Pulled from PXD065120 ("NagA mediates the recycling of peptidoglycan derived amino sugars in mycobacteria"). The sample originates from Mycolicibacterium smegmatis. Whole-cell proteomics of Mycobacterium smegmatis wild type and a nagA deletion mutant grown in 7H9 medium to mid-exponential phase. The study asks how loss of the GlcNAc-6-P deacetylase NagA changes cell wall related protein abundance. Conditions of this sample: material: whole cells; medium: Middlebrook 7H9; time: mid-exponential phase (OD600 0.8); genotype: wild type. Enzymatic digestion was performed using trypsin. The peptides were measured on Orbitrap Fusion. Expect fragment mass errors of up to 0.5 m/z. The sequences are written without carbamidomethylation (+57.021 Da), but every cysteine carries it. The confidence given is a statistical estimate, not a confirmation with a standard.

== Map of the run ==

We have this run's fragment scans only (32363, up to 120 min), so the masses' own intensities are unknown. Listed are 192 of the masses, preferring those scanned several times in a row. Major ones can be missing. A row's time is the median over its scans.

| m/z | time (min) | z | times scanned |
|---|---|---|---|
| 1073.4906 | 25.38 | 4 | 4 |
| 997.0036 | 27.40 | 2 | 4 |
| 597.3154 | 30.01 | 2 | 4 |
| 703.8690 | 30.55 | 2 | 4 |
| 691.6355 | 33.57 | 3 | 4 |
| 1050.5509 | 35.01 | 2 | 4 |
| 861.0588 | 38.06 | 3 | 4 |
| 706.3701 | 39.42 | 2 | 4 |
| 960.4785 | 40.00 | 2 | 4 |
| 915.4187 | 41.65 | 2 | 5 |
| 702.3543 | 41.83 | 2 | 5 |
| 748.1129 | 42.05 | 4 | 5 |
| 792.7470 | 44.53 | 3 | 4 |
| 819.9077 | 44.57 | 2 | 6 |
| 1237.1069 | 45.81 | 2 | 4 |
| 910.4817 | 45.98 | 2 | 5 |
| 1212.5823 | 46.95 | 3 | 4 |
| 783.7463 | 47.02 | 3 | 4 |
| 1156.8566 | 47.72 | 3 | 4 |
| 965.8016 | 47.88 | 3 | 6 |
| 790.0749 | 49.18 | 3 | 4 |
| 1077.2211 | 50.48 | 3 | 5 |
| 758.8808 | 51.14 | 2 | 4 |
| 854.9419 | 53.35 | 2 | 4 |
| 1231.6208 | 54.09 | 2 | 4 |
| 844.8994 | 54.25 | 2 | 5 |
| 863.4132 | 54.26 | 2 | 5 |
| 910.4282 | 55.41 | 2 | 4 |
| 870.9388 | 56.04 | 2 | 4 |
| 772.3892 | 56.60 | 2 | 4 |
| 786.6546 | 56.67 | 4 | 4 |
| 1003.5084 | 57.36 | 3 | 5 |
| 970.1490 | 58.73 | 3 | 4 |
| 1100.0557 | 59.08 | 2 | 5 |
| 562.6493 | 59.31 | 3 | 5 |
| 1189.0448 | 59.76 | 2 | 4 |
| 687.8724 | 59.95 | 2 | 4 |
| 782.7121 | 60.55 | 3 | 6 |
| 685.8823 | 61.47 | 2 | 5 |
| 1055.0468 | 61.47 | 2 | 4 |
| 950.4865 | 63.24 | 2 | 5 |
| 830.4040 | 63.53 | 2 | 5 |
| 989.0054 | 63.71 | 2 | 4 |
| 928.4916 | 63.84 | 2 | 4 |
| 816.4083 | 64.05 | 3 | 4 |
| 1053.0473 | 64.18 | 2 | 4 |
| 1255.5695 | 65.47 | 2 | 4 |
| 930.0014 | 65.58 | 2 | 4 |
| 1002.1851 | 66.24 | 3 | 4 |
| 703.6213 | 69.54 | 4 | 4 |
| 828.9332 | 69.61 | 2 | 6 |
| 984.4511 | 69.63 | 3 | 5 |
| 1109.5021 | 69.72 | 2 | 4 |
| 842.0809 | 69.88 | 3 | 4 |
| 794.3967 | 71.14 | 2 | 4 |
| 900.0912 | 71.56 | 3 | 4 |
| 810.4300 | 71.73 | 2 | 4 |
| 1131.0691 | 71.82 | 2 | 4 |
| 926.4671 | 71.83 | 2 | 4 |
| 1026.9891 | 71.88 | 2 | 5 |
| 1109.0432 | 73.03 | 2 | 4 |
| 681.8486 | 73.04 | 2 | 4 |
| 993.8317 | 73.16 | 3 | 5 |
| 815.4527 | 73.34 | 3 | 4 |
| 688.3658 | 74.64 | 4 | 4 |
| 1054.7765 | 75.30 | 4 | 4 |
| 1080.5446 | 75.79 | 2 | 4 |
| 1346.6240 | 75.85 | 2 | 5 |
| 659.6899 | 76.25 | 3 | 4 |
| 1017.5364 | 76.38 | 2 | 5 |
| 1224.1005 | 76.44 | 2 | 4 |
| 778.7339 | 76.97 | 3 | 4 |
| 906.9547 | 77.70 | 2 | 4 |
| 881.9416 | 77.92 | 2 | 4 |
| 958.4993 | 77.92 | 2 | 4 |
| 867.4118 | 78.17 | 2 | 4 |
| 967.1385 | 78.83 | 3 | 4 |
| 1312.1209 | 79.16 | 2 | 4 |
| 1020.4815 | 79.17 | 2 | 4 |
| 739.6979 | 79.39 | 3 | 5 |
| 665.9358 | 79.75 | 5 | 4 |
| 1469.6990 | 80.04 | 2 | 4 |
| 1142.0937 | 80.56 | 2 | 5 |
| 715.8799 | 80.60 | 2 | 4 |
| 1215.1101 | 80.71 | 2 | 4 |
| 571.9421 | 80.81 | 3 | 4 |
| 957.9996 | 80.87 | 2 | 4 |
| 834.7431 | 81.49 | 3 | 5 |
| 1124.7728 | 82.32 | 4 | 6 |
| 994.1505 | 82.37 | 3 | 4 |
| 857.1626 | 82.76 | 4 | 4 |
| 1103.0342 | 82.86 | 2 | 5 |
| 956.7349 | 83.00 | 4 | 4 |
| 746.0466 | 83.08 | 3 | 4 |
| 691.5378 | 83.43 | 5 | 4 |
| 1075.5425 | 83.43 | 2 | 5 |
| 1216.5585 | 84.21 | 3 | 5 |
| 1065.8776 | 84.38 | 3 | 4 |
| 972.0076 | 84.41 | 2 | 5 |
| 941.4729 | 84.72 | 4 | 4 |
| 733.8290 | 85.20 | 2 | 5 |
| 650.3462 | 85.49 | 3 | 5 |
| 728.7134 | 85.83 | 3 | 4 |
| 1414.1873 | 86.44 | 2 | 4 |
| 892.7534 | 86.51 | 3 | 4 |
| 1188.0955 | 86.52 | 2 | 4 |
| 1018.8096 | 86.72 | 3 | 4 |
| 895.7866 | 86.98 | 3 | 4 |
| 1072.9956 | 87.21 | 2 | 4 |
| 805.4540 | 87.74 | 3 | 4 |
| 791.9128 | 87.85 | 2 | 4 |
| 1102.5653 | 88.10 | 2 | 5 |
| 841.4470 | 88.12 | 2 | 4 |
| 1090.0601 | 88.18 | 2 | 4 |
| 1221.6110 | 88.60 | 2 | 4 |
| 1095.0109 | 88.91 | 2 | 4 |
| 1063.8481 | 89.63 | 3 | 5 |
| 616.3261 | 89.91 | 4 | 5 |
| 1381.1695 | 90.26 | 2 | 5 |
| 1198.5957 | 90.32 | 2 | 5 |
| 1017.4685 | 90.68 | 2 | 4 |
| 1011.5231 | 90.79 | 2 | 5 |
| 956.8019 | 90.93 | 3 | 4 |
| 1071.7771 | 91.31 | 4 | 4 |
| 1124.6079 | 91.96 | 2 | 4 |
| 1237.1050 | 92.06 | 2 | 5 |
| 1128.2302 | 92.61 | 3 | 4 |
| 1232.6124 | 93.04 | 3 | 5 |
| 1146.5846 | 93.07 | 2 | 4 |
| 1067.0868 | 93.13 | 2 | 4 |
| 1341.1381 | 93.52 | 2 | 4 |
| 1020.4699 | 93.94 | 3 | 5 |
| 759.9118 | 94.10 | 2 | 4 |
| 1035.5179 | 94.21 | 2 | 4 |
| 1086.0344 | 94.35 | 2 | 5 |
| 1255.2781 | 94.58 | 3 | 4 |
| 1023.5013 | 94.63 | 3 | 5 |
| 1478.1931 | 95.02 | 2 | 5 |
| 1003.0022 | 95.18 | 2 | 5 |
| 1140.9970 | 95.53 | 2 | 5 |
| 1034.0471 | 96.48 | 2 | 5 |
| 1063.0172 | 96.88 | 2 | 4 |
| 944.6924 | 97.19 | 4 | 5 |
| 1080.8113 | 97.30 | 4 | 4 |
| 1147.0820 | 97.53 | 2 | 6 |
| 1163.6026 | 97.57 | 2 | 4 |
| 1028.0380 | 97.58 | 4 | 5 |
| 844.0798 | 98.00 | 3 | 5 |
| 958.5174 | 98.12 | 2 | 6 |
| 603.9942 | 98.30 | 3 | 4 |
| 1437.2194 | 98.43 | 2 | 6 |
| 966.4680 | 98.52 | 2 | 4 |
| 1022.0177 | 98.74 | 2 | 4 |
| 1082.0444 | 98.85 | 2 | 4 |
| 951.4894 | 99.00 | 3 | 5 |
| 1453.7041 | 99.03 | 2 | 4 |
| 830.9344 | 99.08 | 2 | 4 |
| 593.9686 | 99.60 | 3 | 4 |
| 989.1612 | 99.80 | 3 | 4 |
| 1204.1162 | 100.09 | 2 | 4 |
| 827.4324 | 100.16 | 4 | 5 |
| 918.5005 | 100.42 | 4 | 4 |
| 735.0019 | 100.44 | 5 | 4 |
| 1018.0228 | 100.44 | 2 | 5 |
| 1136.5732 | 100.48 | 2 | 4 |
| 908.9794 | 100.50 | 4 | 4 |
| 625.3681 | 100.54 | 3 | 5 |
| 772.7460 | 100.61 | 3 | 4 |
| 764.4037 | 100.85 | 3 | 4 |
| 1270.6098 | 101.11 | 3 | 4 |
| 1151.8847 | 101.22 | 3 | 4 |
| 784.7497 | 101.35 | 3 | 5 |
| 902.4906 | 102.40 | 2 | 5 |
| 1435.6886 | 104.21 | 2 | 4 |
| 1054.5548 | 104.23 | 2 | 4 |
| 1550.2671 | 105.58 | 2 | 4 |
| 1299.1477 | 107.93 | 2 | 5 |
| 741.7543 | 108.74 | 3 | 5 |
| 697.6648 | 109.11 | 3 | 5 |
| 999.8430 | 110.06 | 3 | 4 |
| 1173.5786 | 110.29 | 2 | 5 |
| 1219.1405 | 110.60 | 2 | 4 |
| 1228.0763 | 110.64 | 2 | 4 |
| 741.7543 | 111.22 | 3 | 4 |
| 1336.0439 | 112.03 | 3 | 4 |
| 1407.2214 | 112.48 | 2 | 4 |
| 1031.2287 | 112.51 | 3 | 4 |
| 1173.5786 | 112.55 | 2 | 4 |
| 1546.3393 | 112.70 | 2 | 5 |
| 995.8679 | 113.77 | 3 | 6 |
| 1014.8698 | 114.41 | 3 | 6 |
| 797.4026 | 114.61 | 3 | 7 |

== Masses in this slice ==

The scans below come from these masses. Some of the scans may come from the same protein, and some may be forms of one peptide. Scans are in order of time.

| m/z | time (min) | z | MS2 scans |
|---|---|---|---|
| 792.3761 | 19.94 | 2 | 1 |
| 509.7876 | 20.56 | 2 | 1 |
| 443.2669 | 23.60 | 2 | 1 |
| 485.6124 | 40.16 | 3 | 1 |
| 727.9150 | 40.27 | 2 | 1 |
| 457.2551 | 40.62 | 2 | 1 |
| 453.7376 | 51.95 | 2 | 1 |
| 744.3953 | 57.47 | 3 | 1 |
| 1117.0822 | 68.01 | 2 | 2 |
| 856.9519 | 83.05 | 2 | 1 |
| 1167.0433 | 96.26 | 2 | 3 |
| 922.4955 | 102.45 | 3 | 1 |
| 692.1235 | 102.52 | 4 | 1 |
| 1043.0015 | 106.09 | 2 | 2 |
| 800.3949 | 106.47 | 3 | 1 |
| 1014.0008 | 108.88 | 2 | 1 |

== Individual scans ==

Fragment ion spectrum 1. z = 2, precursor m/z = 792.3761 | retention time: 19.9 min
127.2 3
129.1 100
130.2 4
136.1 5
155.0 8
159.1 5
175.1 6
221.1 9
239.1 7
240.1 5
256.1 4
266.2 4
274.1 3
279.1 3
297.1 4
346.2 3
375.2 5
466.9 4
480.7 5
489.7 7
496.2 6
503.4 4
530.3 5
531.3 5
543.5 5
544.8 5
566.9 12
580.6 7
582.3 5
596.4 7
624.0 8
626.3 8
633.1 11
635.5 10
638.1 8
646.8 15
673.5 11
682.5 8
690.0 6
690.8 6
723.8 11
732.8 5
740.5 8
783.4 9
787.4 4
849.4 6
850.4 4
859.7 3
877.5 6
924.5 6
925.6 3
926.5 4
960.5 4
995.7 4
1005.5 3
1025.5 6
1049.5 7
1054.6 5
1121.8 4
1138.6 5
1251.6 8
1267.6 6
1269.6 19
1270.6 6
Best candidate: GEKPFTHEQHTATT
Confidence in the match: almost certain, 99%
Protein: Catalase (MSMEI_6052, I7FUD1)
Assigned peaks:
- 159.1: a2
- 221.1: y2
- 274.1: y3-H2O
- 297.1: b3-H2O
- 375.2: y4-H2O
- 530.3: y5
- 626.3: y11-H2O^2
- 635.5: y11^2
- 646.8: b11^2
- 673.5: b12-H2O^2
- 723.8: b13-H2O^2
- 783.4: precursor-H2O^2
- 787.4: y7
- 924.5: y8
- 925.6: y8 iso1
- 926.5: b8
- 1025.5: y9
- 1054.6: b9
- 1251.6: y11-H2O
- 1269.6: y11
- 1270.6: y11 iso1

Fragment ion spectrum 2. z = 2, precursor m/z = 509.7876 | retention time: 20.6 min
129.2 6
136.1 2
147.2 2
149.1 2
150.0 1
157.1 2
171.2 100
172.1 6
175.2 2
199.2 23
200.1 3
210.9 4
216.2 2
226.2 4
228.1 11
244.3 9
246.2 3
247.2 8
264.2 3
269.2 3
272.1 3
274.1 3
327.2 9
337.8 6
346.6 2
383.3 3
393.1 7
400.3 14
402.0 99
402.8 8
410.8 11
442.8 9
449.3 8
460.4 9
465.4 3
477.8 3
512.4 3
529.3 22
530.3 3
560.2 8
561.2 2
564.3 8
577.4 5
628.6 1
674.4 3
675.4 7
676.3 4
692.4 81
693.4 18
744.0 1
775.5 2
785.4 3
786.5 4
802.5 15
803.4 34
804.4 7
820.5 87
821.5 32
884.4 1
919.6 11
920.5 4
Best candidate: VVQYERPK
Confidence in the match: almost certain, 99%
Protein: UDP-N-acetylglucosamine 1-carboxyvinyltransferase (murA, I7FIQ1)
Assigned peaks:
- 129.2: y1-H2O
- 136.1: imm Y
- 147.2: y1
- 171.2: a2
- 199.2: b2
- 226.2: y2-H2O
- 244.3: y2
- 327.2: b3
- 383.3: y3-NH3
- 400.3: y3
- 410.8: y6^2
- 460.4: y7^2
- 512.4: y4-NH3
- 529.3: y4
- 530.3: y4 iso1
- 674.4: y5-H2O
- 675.4: y5-NH3
- 676.3: y5-NH3 iso1
- 692.4: y5
- 693.4: y5 iso1
- 775.5: b6
- 802.5: y6-H2O
- 803.4: y6-NH3
- 804.4: y6-NH3 iso1
- 820.5: y6
- 821.5: y6 iso1
- 919.6: y7
- 920.5: y7 iso1

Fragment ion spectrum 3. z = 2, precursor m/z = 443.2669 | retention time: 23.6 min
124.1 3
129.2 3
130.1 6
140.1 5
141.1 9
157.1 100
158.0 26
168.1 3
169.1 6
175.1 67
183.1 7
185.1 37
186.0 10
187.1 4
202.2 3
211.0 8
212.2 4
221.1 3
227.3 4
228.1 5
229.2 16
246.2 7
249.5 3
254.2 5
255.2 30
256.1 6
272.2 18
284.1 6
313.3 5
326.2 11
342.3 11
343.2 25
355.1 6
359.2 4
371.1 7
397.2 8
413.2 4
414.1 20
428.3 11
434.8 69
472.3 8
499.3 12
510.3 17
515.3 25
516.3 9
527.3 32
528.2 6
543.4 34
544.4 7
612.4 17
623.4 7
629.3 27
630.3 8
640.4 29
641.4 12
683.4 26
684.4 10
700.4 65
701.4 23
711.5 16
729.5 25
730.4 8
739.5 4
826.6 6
Best candidate: RADAILAR
Confidence in the match: almost certain, 99%
Protein: NAD(P)H nitroreductase acg (MSMEI_5108, I7G751)
Assigned peaks:
- 129.2: a1
- 157.1: y1-H2O
- 175.1: y1
- 211.0: b2-NH3
- 229.2: y2-NH3
- 246.2: y2
- 272.2: y5^2
- 326.2: b3-NH3
- 342.3: y3-NH3
- 343.2: b3
- 359.2: y3
- 397.2: b4-NH3
- 414.1: b4
- 472.3: y4
- 499.3: a5
- 510.3: b5-NH3
- 527.3: b5
- 528.2: b5 iso1
- 543.4: y5
- 544.4: y5 iso1
- 612.4: a6
- 623.4: b6-NH3
- 640.4: b6
- 683.4: a7
- 711.5: b7
- 729.5: y7
- 730.4: y7 iso1

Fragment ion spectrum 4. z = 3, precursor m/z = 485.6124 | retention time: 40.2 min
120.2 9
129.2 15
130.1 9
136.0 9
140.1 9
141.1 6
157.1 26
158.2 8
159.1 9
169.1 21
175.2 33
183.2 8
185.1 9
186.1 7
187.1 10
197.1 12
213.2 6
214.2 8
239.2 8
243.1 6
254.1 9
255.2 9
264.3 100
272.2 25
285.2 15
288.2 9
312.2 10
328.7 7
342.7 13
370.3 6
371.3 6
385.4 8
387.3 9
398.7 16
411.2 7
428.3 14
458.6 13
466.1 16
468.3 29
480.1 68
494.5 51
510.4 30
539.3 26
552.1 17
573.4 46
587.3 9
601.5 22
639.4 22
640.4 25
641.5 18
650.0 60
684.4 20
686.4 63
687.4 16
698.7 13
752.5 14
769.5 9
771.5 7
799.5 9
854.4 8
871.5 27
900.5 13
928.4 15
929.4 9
Best candidate: RPVDAFLEVRPR
Confidence in the match: almost certain, 99%
Protein: NAD(P)H nitroreductase acg (MSMEI_5108, I7G751)
Assigned peaks:
- 120.2: imm F
- 129.2: a1
- 157.1: y1-H2O
- 175.2: y1
- 254.1: b2
- 264.3: y4^2
- 272.2: y2
- 328.7: y5^2
- 385.4: y6^2
- 411.2: y3-NH3
- 428.3: y3
- 468.3: b4
- 494.5: y8^2
- 510.4: y4-NH3
- 539.3: b5
- 552.1: y9^2
- 601.5: y10^2
- 639.4: y5-NH3
- 650.0: y11^2
- 686.4: b6
- 687.4: b6 iso1
- 752.5: y6-NH3
- 769.5: y6
- 771.5: a7
- 799.5: b7
- 928.4: b8
- 929.4: b8 iso1

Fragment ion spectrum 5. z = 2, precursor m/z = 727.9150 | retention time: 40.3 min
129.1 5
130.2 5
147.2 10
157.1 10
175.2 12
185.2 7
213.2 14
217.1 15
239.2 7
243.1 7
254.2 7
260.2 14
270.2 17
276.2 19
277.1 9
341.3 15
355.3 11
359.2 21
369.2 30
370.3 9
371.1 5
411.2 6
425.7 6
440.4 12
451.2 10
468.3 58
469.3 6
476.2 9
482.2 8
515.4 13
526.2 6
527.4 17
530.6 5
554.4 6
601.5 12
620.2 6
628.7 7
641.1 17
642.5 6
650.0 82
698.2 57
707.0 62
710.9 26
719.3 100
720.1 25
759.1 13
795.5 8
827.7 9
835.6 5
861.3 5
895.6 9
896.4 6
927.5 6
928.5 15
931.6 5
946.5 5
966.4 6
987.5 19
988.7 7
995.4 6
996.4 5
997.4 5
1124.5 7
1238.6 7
Same neutral mass as scan 4, at another charge and at about the same time. Recurring here: scan 4's b4, b8, y1, y10^2 and y11^2.
Best candidate: RPVDAFLEVRPR
Confidence in the match: highly likely, 90%
Protein: NAD(P)H nitroreductase acg (MSMEI_5108, I7G751)
Assigned peaks:
- 129.1: a1
- 157.1: y1-H2O
- 175.2: y1
- 411.2: y3-NH3
- 440.4: a4
- 451.2: b4-NH3
- 468.3: b4
- 469.3: b4 iso1
- 527.4: y4
- 601.5: y10^2
- 641.1: b11^2 or y11-H2O^2
- 650.0: y11^2
- 719.3: precursor-H2O^2
- 928.5: b8
- 987.5: y8
- 988.7: y8 iso1

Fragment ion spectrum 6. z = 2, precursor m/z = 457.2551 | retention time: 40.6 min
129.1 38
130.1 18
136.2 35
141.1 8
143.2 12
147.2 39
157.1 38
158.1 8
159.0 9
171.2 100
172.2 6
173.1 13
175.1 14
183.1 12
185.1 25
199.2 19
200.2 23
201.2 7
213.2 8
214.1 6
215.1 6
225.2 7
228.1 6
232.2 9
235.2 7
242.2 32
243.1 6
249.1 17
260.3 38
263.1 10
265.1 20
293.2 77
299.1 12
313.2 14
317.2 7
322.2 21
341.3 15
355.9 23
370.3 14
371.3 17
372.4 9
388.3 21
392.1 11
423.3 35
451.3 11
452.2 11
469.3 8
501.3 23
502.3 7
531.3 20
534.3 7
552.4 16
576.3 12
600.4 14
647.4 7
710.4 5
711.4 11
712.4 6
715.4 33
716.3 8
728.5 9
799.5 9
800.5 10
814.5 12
Best candidate: VVYEYLK
Confidence in the match: almost certain, 99%
Protein: Catalase (MSMEI_6052, I7FUD1)
Assigned peaks:
- 129.1: y1-H2O
- 136.2: imm Y
- 147.2: y1
- 171.2: a2
- 199.2: b2
- 242.2: y2-H2O
- 260.3: y2
- 423.3: y3
- 534.3: y4-H2O
- 552.4: y4
- 715.4: y5
- 716.3: y5 iso1
- 814.5: y6

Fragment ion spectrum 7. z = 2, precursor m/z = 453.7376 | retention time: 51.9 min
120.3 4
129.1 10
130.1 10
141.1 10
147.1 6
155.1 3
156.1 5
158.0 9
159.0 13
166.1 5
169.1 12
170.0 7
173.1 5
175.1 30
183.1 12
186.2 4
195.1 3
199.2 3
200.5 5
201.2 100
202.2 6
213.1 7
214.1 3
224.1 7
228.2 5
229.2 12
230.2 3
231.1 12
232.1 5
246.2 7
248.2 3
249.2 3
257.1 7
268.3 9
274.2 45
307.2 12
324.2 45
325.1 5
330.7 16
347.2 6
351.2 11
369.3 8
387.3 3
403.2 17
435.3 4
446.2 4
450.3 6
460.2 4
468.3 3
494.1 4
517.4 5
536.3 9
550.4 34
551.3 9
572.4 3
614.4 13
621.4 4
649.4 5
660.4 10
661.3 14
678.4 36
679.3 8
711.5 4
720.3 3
Best candidate: DLQFEVR
Confidence in the match: almost certain, 99%
Protein: Catalase (MSMEI_6052, I7FUD1)
Assigned peaks:
- 158.0: y1-NH3
- 175.1: y1
- 201.2: a2
- 229.2: b2
- 274.2: y2
- 403.2: y3
- 550.4: y4
- 551.3: y4 iso1
- 660.4: y5-H2O
- 661.3: y5-NH3
- 678.4: y5
- 679.3: y5 iso1

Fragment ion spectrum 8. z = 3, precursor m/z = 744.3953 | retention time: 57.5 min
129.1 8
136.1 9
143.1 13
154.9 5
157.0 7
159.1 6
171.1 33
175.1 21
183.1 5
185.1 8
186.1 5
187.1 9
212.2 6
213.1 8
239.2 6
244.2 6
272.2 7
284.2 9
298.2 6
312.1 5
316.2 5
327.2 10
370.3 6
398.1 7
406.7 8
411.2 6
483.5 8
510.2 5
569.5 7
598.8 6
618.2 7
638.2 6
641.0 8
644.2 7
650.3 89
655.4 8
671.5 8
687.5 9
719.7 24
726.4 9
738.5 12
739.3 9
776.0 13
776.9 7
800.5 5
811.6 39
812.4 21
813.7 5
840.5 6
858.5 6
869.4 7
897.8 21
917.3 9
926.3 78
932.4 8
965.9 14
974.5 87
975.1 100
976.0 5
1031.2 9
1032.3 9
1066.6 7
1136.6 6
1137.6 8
Best candidate: VALPGGDAIGSRPLDMHQAGLR
Confidence in the match: almost certain, 99%
Protein: UDP-N-acetylglucosamine 1-carboxyvinyltransferase (murA, I7FIQ1)
Assigned peaks:
- 143.1: a2
- 157.0: y1-H2O
- 171.1: b2
- 175.1: y1
- 284.2: b3
- 327.2: y3-H2O
- 569.5: y10^2
- 650.3: y19^3
- 719.7: y13^2
- 738.5: precursor-H2O^3
- 776.0: y14^2 or b16^2
- 811.6: y15^2
- 897.8: y17^2
- 926.3: y18^2
- 974.5: y19^2
- 1031.2: y20^2
- 1137.6: y10

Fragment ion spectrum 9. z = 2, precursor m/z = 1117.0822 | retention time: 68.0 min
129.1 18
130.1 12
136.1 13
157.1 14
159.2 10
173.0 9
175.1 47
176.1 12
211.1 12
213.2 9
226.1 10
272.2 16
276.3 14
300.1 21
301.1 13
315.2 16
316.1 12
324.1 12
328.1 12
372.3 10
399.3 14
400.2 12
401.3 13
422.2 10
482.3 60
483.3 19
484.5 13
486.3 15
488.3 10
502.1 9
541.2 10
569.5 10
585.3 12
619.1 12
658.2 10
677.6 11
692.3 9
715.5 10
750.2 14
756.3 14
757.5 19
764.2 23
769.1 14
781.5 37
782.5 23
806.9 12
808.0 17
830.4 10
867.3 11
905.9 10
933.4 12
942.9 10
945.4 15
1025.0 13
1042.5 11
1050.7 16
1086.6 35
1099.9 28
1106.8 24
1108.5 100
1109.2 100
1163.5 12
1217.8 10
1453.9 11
Best candidate: RPALNNDAATIVVLSTDGYSR
Confidence in the match: highly likely, 90%
Protein: NAD(P)H nitroreductase acg (MSMEI_5108, I7G751)
Assigned peaks:
- 129.1: a1
- 136.1: imm Y
- 157.1: y1-H2O
- 175.1: y1
- 226.1: a2
- 482.3: y4
- 483.3: y4 iso1
- 569.5: b11^2
- 619.1: b12^2
- 781.5: b7
- 782.5: b7 iso1
- 1108.5: precursor-H2O^2

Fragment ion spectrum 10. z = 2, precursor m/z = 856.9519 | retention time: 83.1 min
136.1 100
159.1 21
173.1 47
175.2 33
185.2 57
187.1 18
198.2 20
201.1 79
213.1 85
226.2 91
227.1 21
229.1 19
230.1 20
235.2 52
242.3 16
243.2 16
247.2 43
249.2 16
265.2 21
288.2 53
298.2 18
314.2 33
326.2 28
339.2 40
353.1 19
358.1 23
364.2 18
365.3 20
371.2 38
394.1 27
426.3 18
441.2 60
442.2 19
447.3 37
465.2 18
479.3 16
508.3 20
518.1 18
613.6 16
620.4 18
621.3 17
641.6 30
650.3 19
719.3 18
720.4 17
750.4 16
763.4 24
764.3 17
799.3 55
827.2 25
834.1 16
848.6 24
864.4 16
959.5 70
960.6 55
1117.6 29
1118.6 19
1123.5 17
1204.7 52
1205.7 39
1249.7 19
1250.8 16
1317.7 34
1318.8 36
Best candidate: GIPQLSSAPVWSSDIR
Confidence in the match: highly likely, 90%
Protein: UDP-N-acetylglucosamine 1-carboxyvinyltransferase (murA, I7FIQ1)
Assigned peaks:
- 159.1: imm W
- 175.2: y1
- 288.2: y2
- 763.4: y6
- 959.5: y8
- 960.6: y8 iso1
- 1117.6: y10
- 1204.7: y11
- 1205.7: y11 iso1
- 1317.7: y12

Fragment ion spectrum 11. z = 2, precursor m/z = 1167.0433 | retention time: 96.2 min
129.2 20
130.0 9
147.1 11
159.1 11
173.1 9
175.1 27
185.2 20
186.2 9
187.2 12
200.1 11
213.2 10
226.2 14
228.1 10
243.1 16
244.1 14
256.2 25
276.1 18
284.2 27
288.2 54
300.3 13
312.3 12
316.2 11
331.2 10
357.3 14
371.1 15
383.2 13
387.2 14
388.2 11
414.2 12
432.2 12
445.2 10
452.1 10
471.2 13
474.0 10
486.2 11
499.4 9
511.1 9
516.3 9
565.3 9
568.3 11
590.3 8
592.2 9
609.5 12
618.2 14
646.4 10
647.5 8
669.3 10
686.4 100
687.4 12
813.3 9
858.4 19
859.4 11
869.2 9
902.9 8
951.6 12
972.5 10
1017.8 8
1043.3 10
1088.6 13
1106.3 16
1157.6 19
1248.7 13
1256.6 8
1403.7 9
Best candidate: DSAGTPWSGAFVNANGDPSVDLR
Confidence in the match: almost certain, 99%
Protein: Catalase (MSMEI_6052, I7FUD1)
Assigned peaks:
- 159.1: imm W
- 175.1: y1 or a2
- 288.2: y2
- 331.2: b4
- 414.2: b5-H2O
- 432.2: b5
- 511.1: b6-H2O
- 669.3: y6-NH3
- 686.4: y6
- 687.4: y6 iso1
- 858.4: y8
- 902.9: y17^2
- 951.6: y18^2
- 972.5: y9
- 1157.6: y11
- 1256.6: y12
- 1403.7: y13

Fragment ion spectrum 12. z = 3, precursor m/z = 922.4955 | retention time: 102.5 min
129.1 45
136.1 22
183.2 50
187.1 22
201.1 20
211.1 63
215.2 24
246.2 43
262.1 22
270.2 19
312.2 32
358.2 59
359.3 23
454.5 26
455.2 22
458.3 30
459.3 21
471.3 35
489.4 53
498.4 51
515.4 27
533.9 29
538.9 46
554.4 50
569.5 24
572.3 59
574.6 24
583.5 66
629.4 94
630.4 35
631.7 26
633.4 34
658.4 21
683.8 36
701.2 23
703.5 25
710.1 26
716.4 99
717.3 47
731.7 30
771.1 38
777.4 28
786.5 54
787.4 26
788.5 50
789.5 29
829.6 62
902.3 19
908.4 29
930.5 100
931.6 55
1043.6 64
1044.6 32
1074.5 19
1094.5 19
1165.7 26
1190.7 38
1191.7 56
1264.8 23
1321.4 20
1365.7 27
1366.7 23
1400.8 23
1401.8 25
Best candidate: DGKDEIIHSVAVTPLFLTLSGGGPDVK
Confidence in the match: almost certain, 99%
Protein: Catalase (MSMEI_6052, I7FUD1)
Assigned peaks:
- 129.1: y1-H2O
- 246.2: y2
- 455.2: b8^2
- 458.3: y4
- 498.4: b9^2
- 515.4: y5
- 572.3: y6
- 583.5: b11^2
- 629.4: y7
- 630.4: y7 iso1
- 658.4: b6
- 683.8: b13^2
- 701.2: y14^2
- 703.5: y21^3
- 716.4: y8
- 717.3: y8 iso1
- 731.7: b14^2
- 788.5: b15^2
- 829.6: y9
- 908.4: b8
- 930.5: y10
- 931.6: y10 iso1
- 1043.6: y11
- 1044.6: y11 iso1
- 1094.5: b10
- 1165.7: b11
- 1190.7: y12
- 1264.8: b12
- 1365.7: b13
- 1366.7: b13 iso1
- 1400.8: y14
- 1401.8: y14 iso1

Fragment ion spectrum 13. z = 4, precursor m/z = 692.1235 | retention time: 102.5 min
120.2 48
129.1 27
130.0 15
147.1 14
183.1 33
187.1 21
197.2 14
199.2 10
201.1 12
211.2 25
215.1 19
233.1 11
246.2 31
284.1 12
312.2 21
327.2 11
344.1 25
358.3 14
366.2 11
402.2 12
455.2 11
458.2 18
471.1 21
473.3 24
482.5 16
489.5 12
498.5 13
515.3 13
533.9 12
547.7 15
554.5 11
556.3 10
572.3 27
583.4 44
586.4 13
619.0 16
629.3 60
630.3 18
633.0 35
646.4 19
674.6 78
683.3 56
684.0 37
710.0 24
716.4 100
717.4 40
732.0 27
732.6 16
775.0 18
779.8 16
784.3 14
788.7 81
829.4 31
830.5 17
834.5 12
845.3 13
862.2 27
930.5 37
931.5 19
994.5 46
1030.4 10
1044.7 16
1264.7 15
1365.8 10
Same neutral mass as scan 12, at another charge and at about the same time. Recurring here: that scan's y2, y4, y5, y6, y7, y8, y9 and y10.
Best candidate: DGKDEIIHSVAVTPLFLTLSGGGPDVK
Confidence in the match: almost certain, 99%
Protein: Catalase (MSMEI_6052, I7FUD1)
Assigned peaks:
- 120.2: imm F
- 129.1: y1-H2O
- 147.1: y1
- 246.2: y2
- 284.1: b3-NH3
- 458.2: y4
- 498.5: b9^2
- 515.3: y5
- 572.3: y6
- 583.4: b11^2
- 629.3: y7
- 630.3: y7 iso1
- 633.0: b12^2
- 674.6: b13-H2O^2
- 683.3: b13^2
- 716.4: y8
- 717.4: y8 iso1
- 732.0: b14^2
- 784.3: y23^3
- 788.7: b15^2
- 829.4: y9
- 830.5: y9 iso1
- 862.2: b16^2
- 930.5: y10
- 931.5: y10 iso1
- 1264.7: b12
- 1365.8: b13

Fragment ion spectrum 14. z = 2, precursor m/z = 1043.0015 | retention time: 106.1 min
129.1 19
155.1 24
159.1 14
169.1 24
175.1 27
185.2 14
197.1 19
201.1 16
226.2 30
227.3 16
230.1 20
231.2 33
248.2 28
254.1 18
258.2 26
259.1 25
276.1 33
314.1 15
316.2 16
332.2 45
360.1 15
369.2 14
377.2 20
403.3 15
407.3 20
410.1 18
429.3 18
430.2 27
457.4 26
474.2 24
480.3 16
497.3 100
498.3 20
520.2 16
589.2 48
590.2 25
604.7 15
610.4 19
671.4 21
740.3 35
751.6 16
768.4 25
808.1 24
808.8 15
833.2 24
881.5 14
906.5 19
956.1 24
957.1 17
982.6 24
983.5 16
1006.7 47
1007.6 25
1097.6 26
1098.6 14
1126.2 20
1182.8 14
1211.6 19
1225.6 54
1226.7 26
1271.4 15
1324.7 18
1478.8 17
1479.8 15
Best candidate: QFTDDPGVQDTLTFLMTR
Confidence in the match: almost certain, 99%
Protein: Catalase (MSMEI_6052, I7FUD1)
Assigned peaks:
- 175.1: y1
- 248.2: a2
- 258.2: y2-H2O or b2-H2O
- 276.1: y2 or b2
- 360.1: b3-NH3
- 377.2: b3
- 407.3: y3
- 474.2: b4-H2O
- 520.2: y4
- 589.2: b5-H2O
- 740.3: y13^2
- 768.4: y6
- 881.5: y7
- 982.6: y8
- 983.5: y8 iso1
- 1097.6: y9
- 1098.6: y9 iso1
- 1225.6: y10
- 1226.7: y10 iso1
- 1324.7: y11
- 1478.8: y13
- 1479.8: y13 iso1

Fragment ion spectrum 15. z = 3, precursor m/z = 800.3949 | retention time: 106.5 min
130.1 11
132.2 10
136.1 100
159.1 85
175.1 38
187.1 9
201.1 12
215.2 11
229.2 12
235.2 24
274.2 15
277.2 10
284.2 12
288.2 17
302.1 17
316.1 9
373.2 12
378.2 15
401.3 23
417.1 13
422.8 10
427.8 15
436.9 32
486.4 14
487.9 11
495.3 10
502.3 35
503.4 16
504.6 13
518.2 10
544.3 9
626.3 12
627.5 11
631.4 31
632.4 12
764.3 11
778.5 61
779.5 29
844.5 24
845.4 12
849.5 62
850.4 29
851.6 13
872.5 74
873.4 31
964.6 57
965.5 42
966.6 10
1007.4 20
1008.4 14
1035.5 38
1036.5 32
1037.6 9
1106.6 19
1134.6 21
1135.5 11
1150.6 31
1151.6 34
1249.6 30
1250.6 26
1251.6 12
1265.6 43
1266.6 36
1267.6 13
Best candidate: TDRLPMSAYVDWDAFETLLR
Confidence in the match: almost certain, 99%
Protein: NAD(P)H nitroreductase acg (MSMEI_5108, I7G751)
Assigned peaks:
- 136.1: imm Y
- 159.1: imm W
- 175.1: y1
- 187.1: b3^2
- 201.1: y3^2
- 288.2: y2
- 373.2: b3
- 401.3: y3
- 436.9: b8^2
- 486.4: b4
- 502.3: y4
- 503.4: y4 iso1
- 631.4: y5
- 632.4: y5 iso1
- 764.3: y12^2
- 778.5: y6
- 779.5: y6 iso1
- 844.5: a8
- 849.5: y7
- 850.4: y7 iso1
- 872.5: b8
- 873.4: b8 iso1
- 964.6: y8
- 965.5: y8 iso1
- 1035.5: b9
- 1134.6: b10
- 1135.5: b10 iso1
- 1150.6: y9
- 1249.6: b11
- 1250.6: b11 iso1
- 1265.6: y10
- 1266.6: y10 iso1

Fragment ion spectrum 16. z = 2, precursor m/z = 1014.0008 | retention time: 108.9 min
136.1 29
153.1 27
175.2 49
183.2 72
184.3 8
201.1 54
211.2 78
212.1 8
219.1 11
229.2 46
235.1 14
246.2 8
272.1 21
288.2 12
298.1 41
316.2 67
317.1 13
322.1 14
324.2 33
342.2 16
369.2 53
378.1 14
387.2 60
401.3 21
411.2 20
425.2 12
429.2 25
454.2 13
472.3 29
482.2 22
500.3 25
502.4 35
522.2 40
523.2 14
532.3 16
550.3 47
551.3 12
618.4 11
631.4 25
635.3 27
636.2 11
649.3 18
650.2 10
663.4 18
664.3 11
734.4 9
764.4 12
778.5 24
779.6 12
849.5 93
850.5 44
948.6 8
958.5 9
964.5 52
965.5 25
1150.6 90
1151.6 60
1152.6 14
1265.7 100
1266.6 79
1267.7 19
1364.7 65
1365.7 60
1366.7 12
Compared with scan 15, the neutral mass is about 372.18 Da lighter. Recurring here: scan 15's y4, y5, y6, y7, y8, y9, y10 and y12^2. Moved by the same mass: that scan's b8 to 500.3 (b5 here), b9 to 663.4 (b6 here).
Best candidate: LPMSAYVDWDAFETLLR
Confidence in the match: almost certain, 99%
Protein: NAD(P)H nitroreductase acg (MSMEI_5108, I7G751)
Assigned peaks:
- 136.1: imm Y
- 175.2: y1
- 183.2: a2
- 211.2: b2
- 288.2: y2
- 324.2: b3-H2O
- 342.2: b3
- 401.3: y3
- 411.2: b4-H2O
- 429.2: b4
- 472.3: a5
- 482.2: b5-H2O
- 500.3: b5
- 502.4: y4
- 631.4: y5
- 635.3: a6
- 663.4: b6
- 734.4: a7
- 764.4: y12^2
- 778.5: y6
- 779.6: y6 iso1
- 849.5: y7
- 850.5: y7 iso1
- 964.5: y8
- 965.5: y8 iso1
- 1150.6: y9
- 1151.6: y9 iso1
- 1265.7: y10
- 1266.6: y10 iso1
- 1364.7: y11
- 1365.7: y11 iso1

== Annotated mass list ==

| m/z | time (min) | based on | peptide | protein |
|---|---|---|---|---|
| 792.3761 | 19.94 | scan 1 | GEKPFTHEQHTATT | Catalase (I7FUD1) |
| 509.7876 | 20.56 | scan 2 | VVQYERPK | murA |
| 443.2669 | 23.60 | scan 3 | RADAILAR | NAD(P)H nitroreductase acg (I7G751) |
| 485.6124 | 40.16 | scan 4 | RPVDAFLEVRPR | NAD(P)H nitroreductase acg (I7G751) |
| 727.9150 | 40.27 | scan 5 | RPVDAFLEVRPR | NAD(P)H nitroreductase acg (I7G751) |
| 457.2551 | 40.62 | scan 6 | VVYEYLK | Catalase (I7FUD1) |
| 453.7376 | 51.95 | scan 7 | DLQFEVR | Catalase (I7FUD1) |
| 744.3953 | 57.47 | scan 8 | VALPGGDAIGSRPLDMHQAGLR | murA |
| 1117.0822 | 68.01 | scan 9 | RPALNNDAATIVVLSTDGYSR | NAD(P)H nitroreductase acg (I7G751) |
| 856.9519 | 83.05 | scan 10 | GIPQLSSAPVWSSDIR | murA |
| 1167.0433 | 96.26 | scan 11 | DSAGTPWSGAFVNANGDPSVDLR | Catalase (I7FUD1) |
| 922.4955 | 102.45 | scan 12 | DGKDEIIHSVAVTPLFLTLSGGGPDVK | Catalase (I7FUD1) |
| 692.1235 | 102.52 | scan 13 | DGKDEIIHSVAVTPLFLTLSGGGPDVK | Catalase (I7FUD1) |
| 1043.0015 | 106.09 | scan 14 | QFTDDPGVQDTLTFLMTR | Catalase (I7FUD1) |
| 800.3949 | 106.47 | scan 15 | TDRLPMSAYVDWDAFETLLR | NAD(P)H nitroreductase acg (I7G751) |
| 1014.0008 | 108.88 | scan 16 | LPMSAYVDWDAFETLLR | NAD(P)H nitroreductase acg (I7G751) |

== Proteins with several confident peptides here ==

- Scans 1, 6, 7, 11, 12, 13 and 14: 6 peptides of Catalase (MSMEI_6052, I7FUD1). These scans cover residues 7-13, 106-155, 166-190 and 284-297 of its 297 residues.
- Scans 2, 8 and 10: 3 peptides of UDP-N-acetylglucosamine 1-carboxyvinyltransferase (murA, I7FIQ1). These scans cover residues 111-132, 283-290 and 356-371 of its 418 residues.
- Scans 3, 4, 5, 9, 15 and 16: 5 peptides of NAD(P)H nitroreductase acg (MSMEI_5108, I7G751). These scans cover residues 113-120, 122-141, 225-245 and 317-328 of its 329 residues.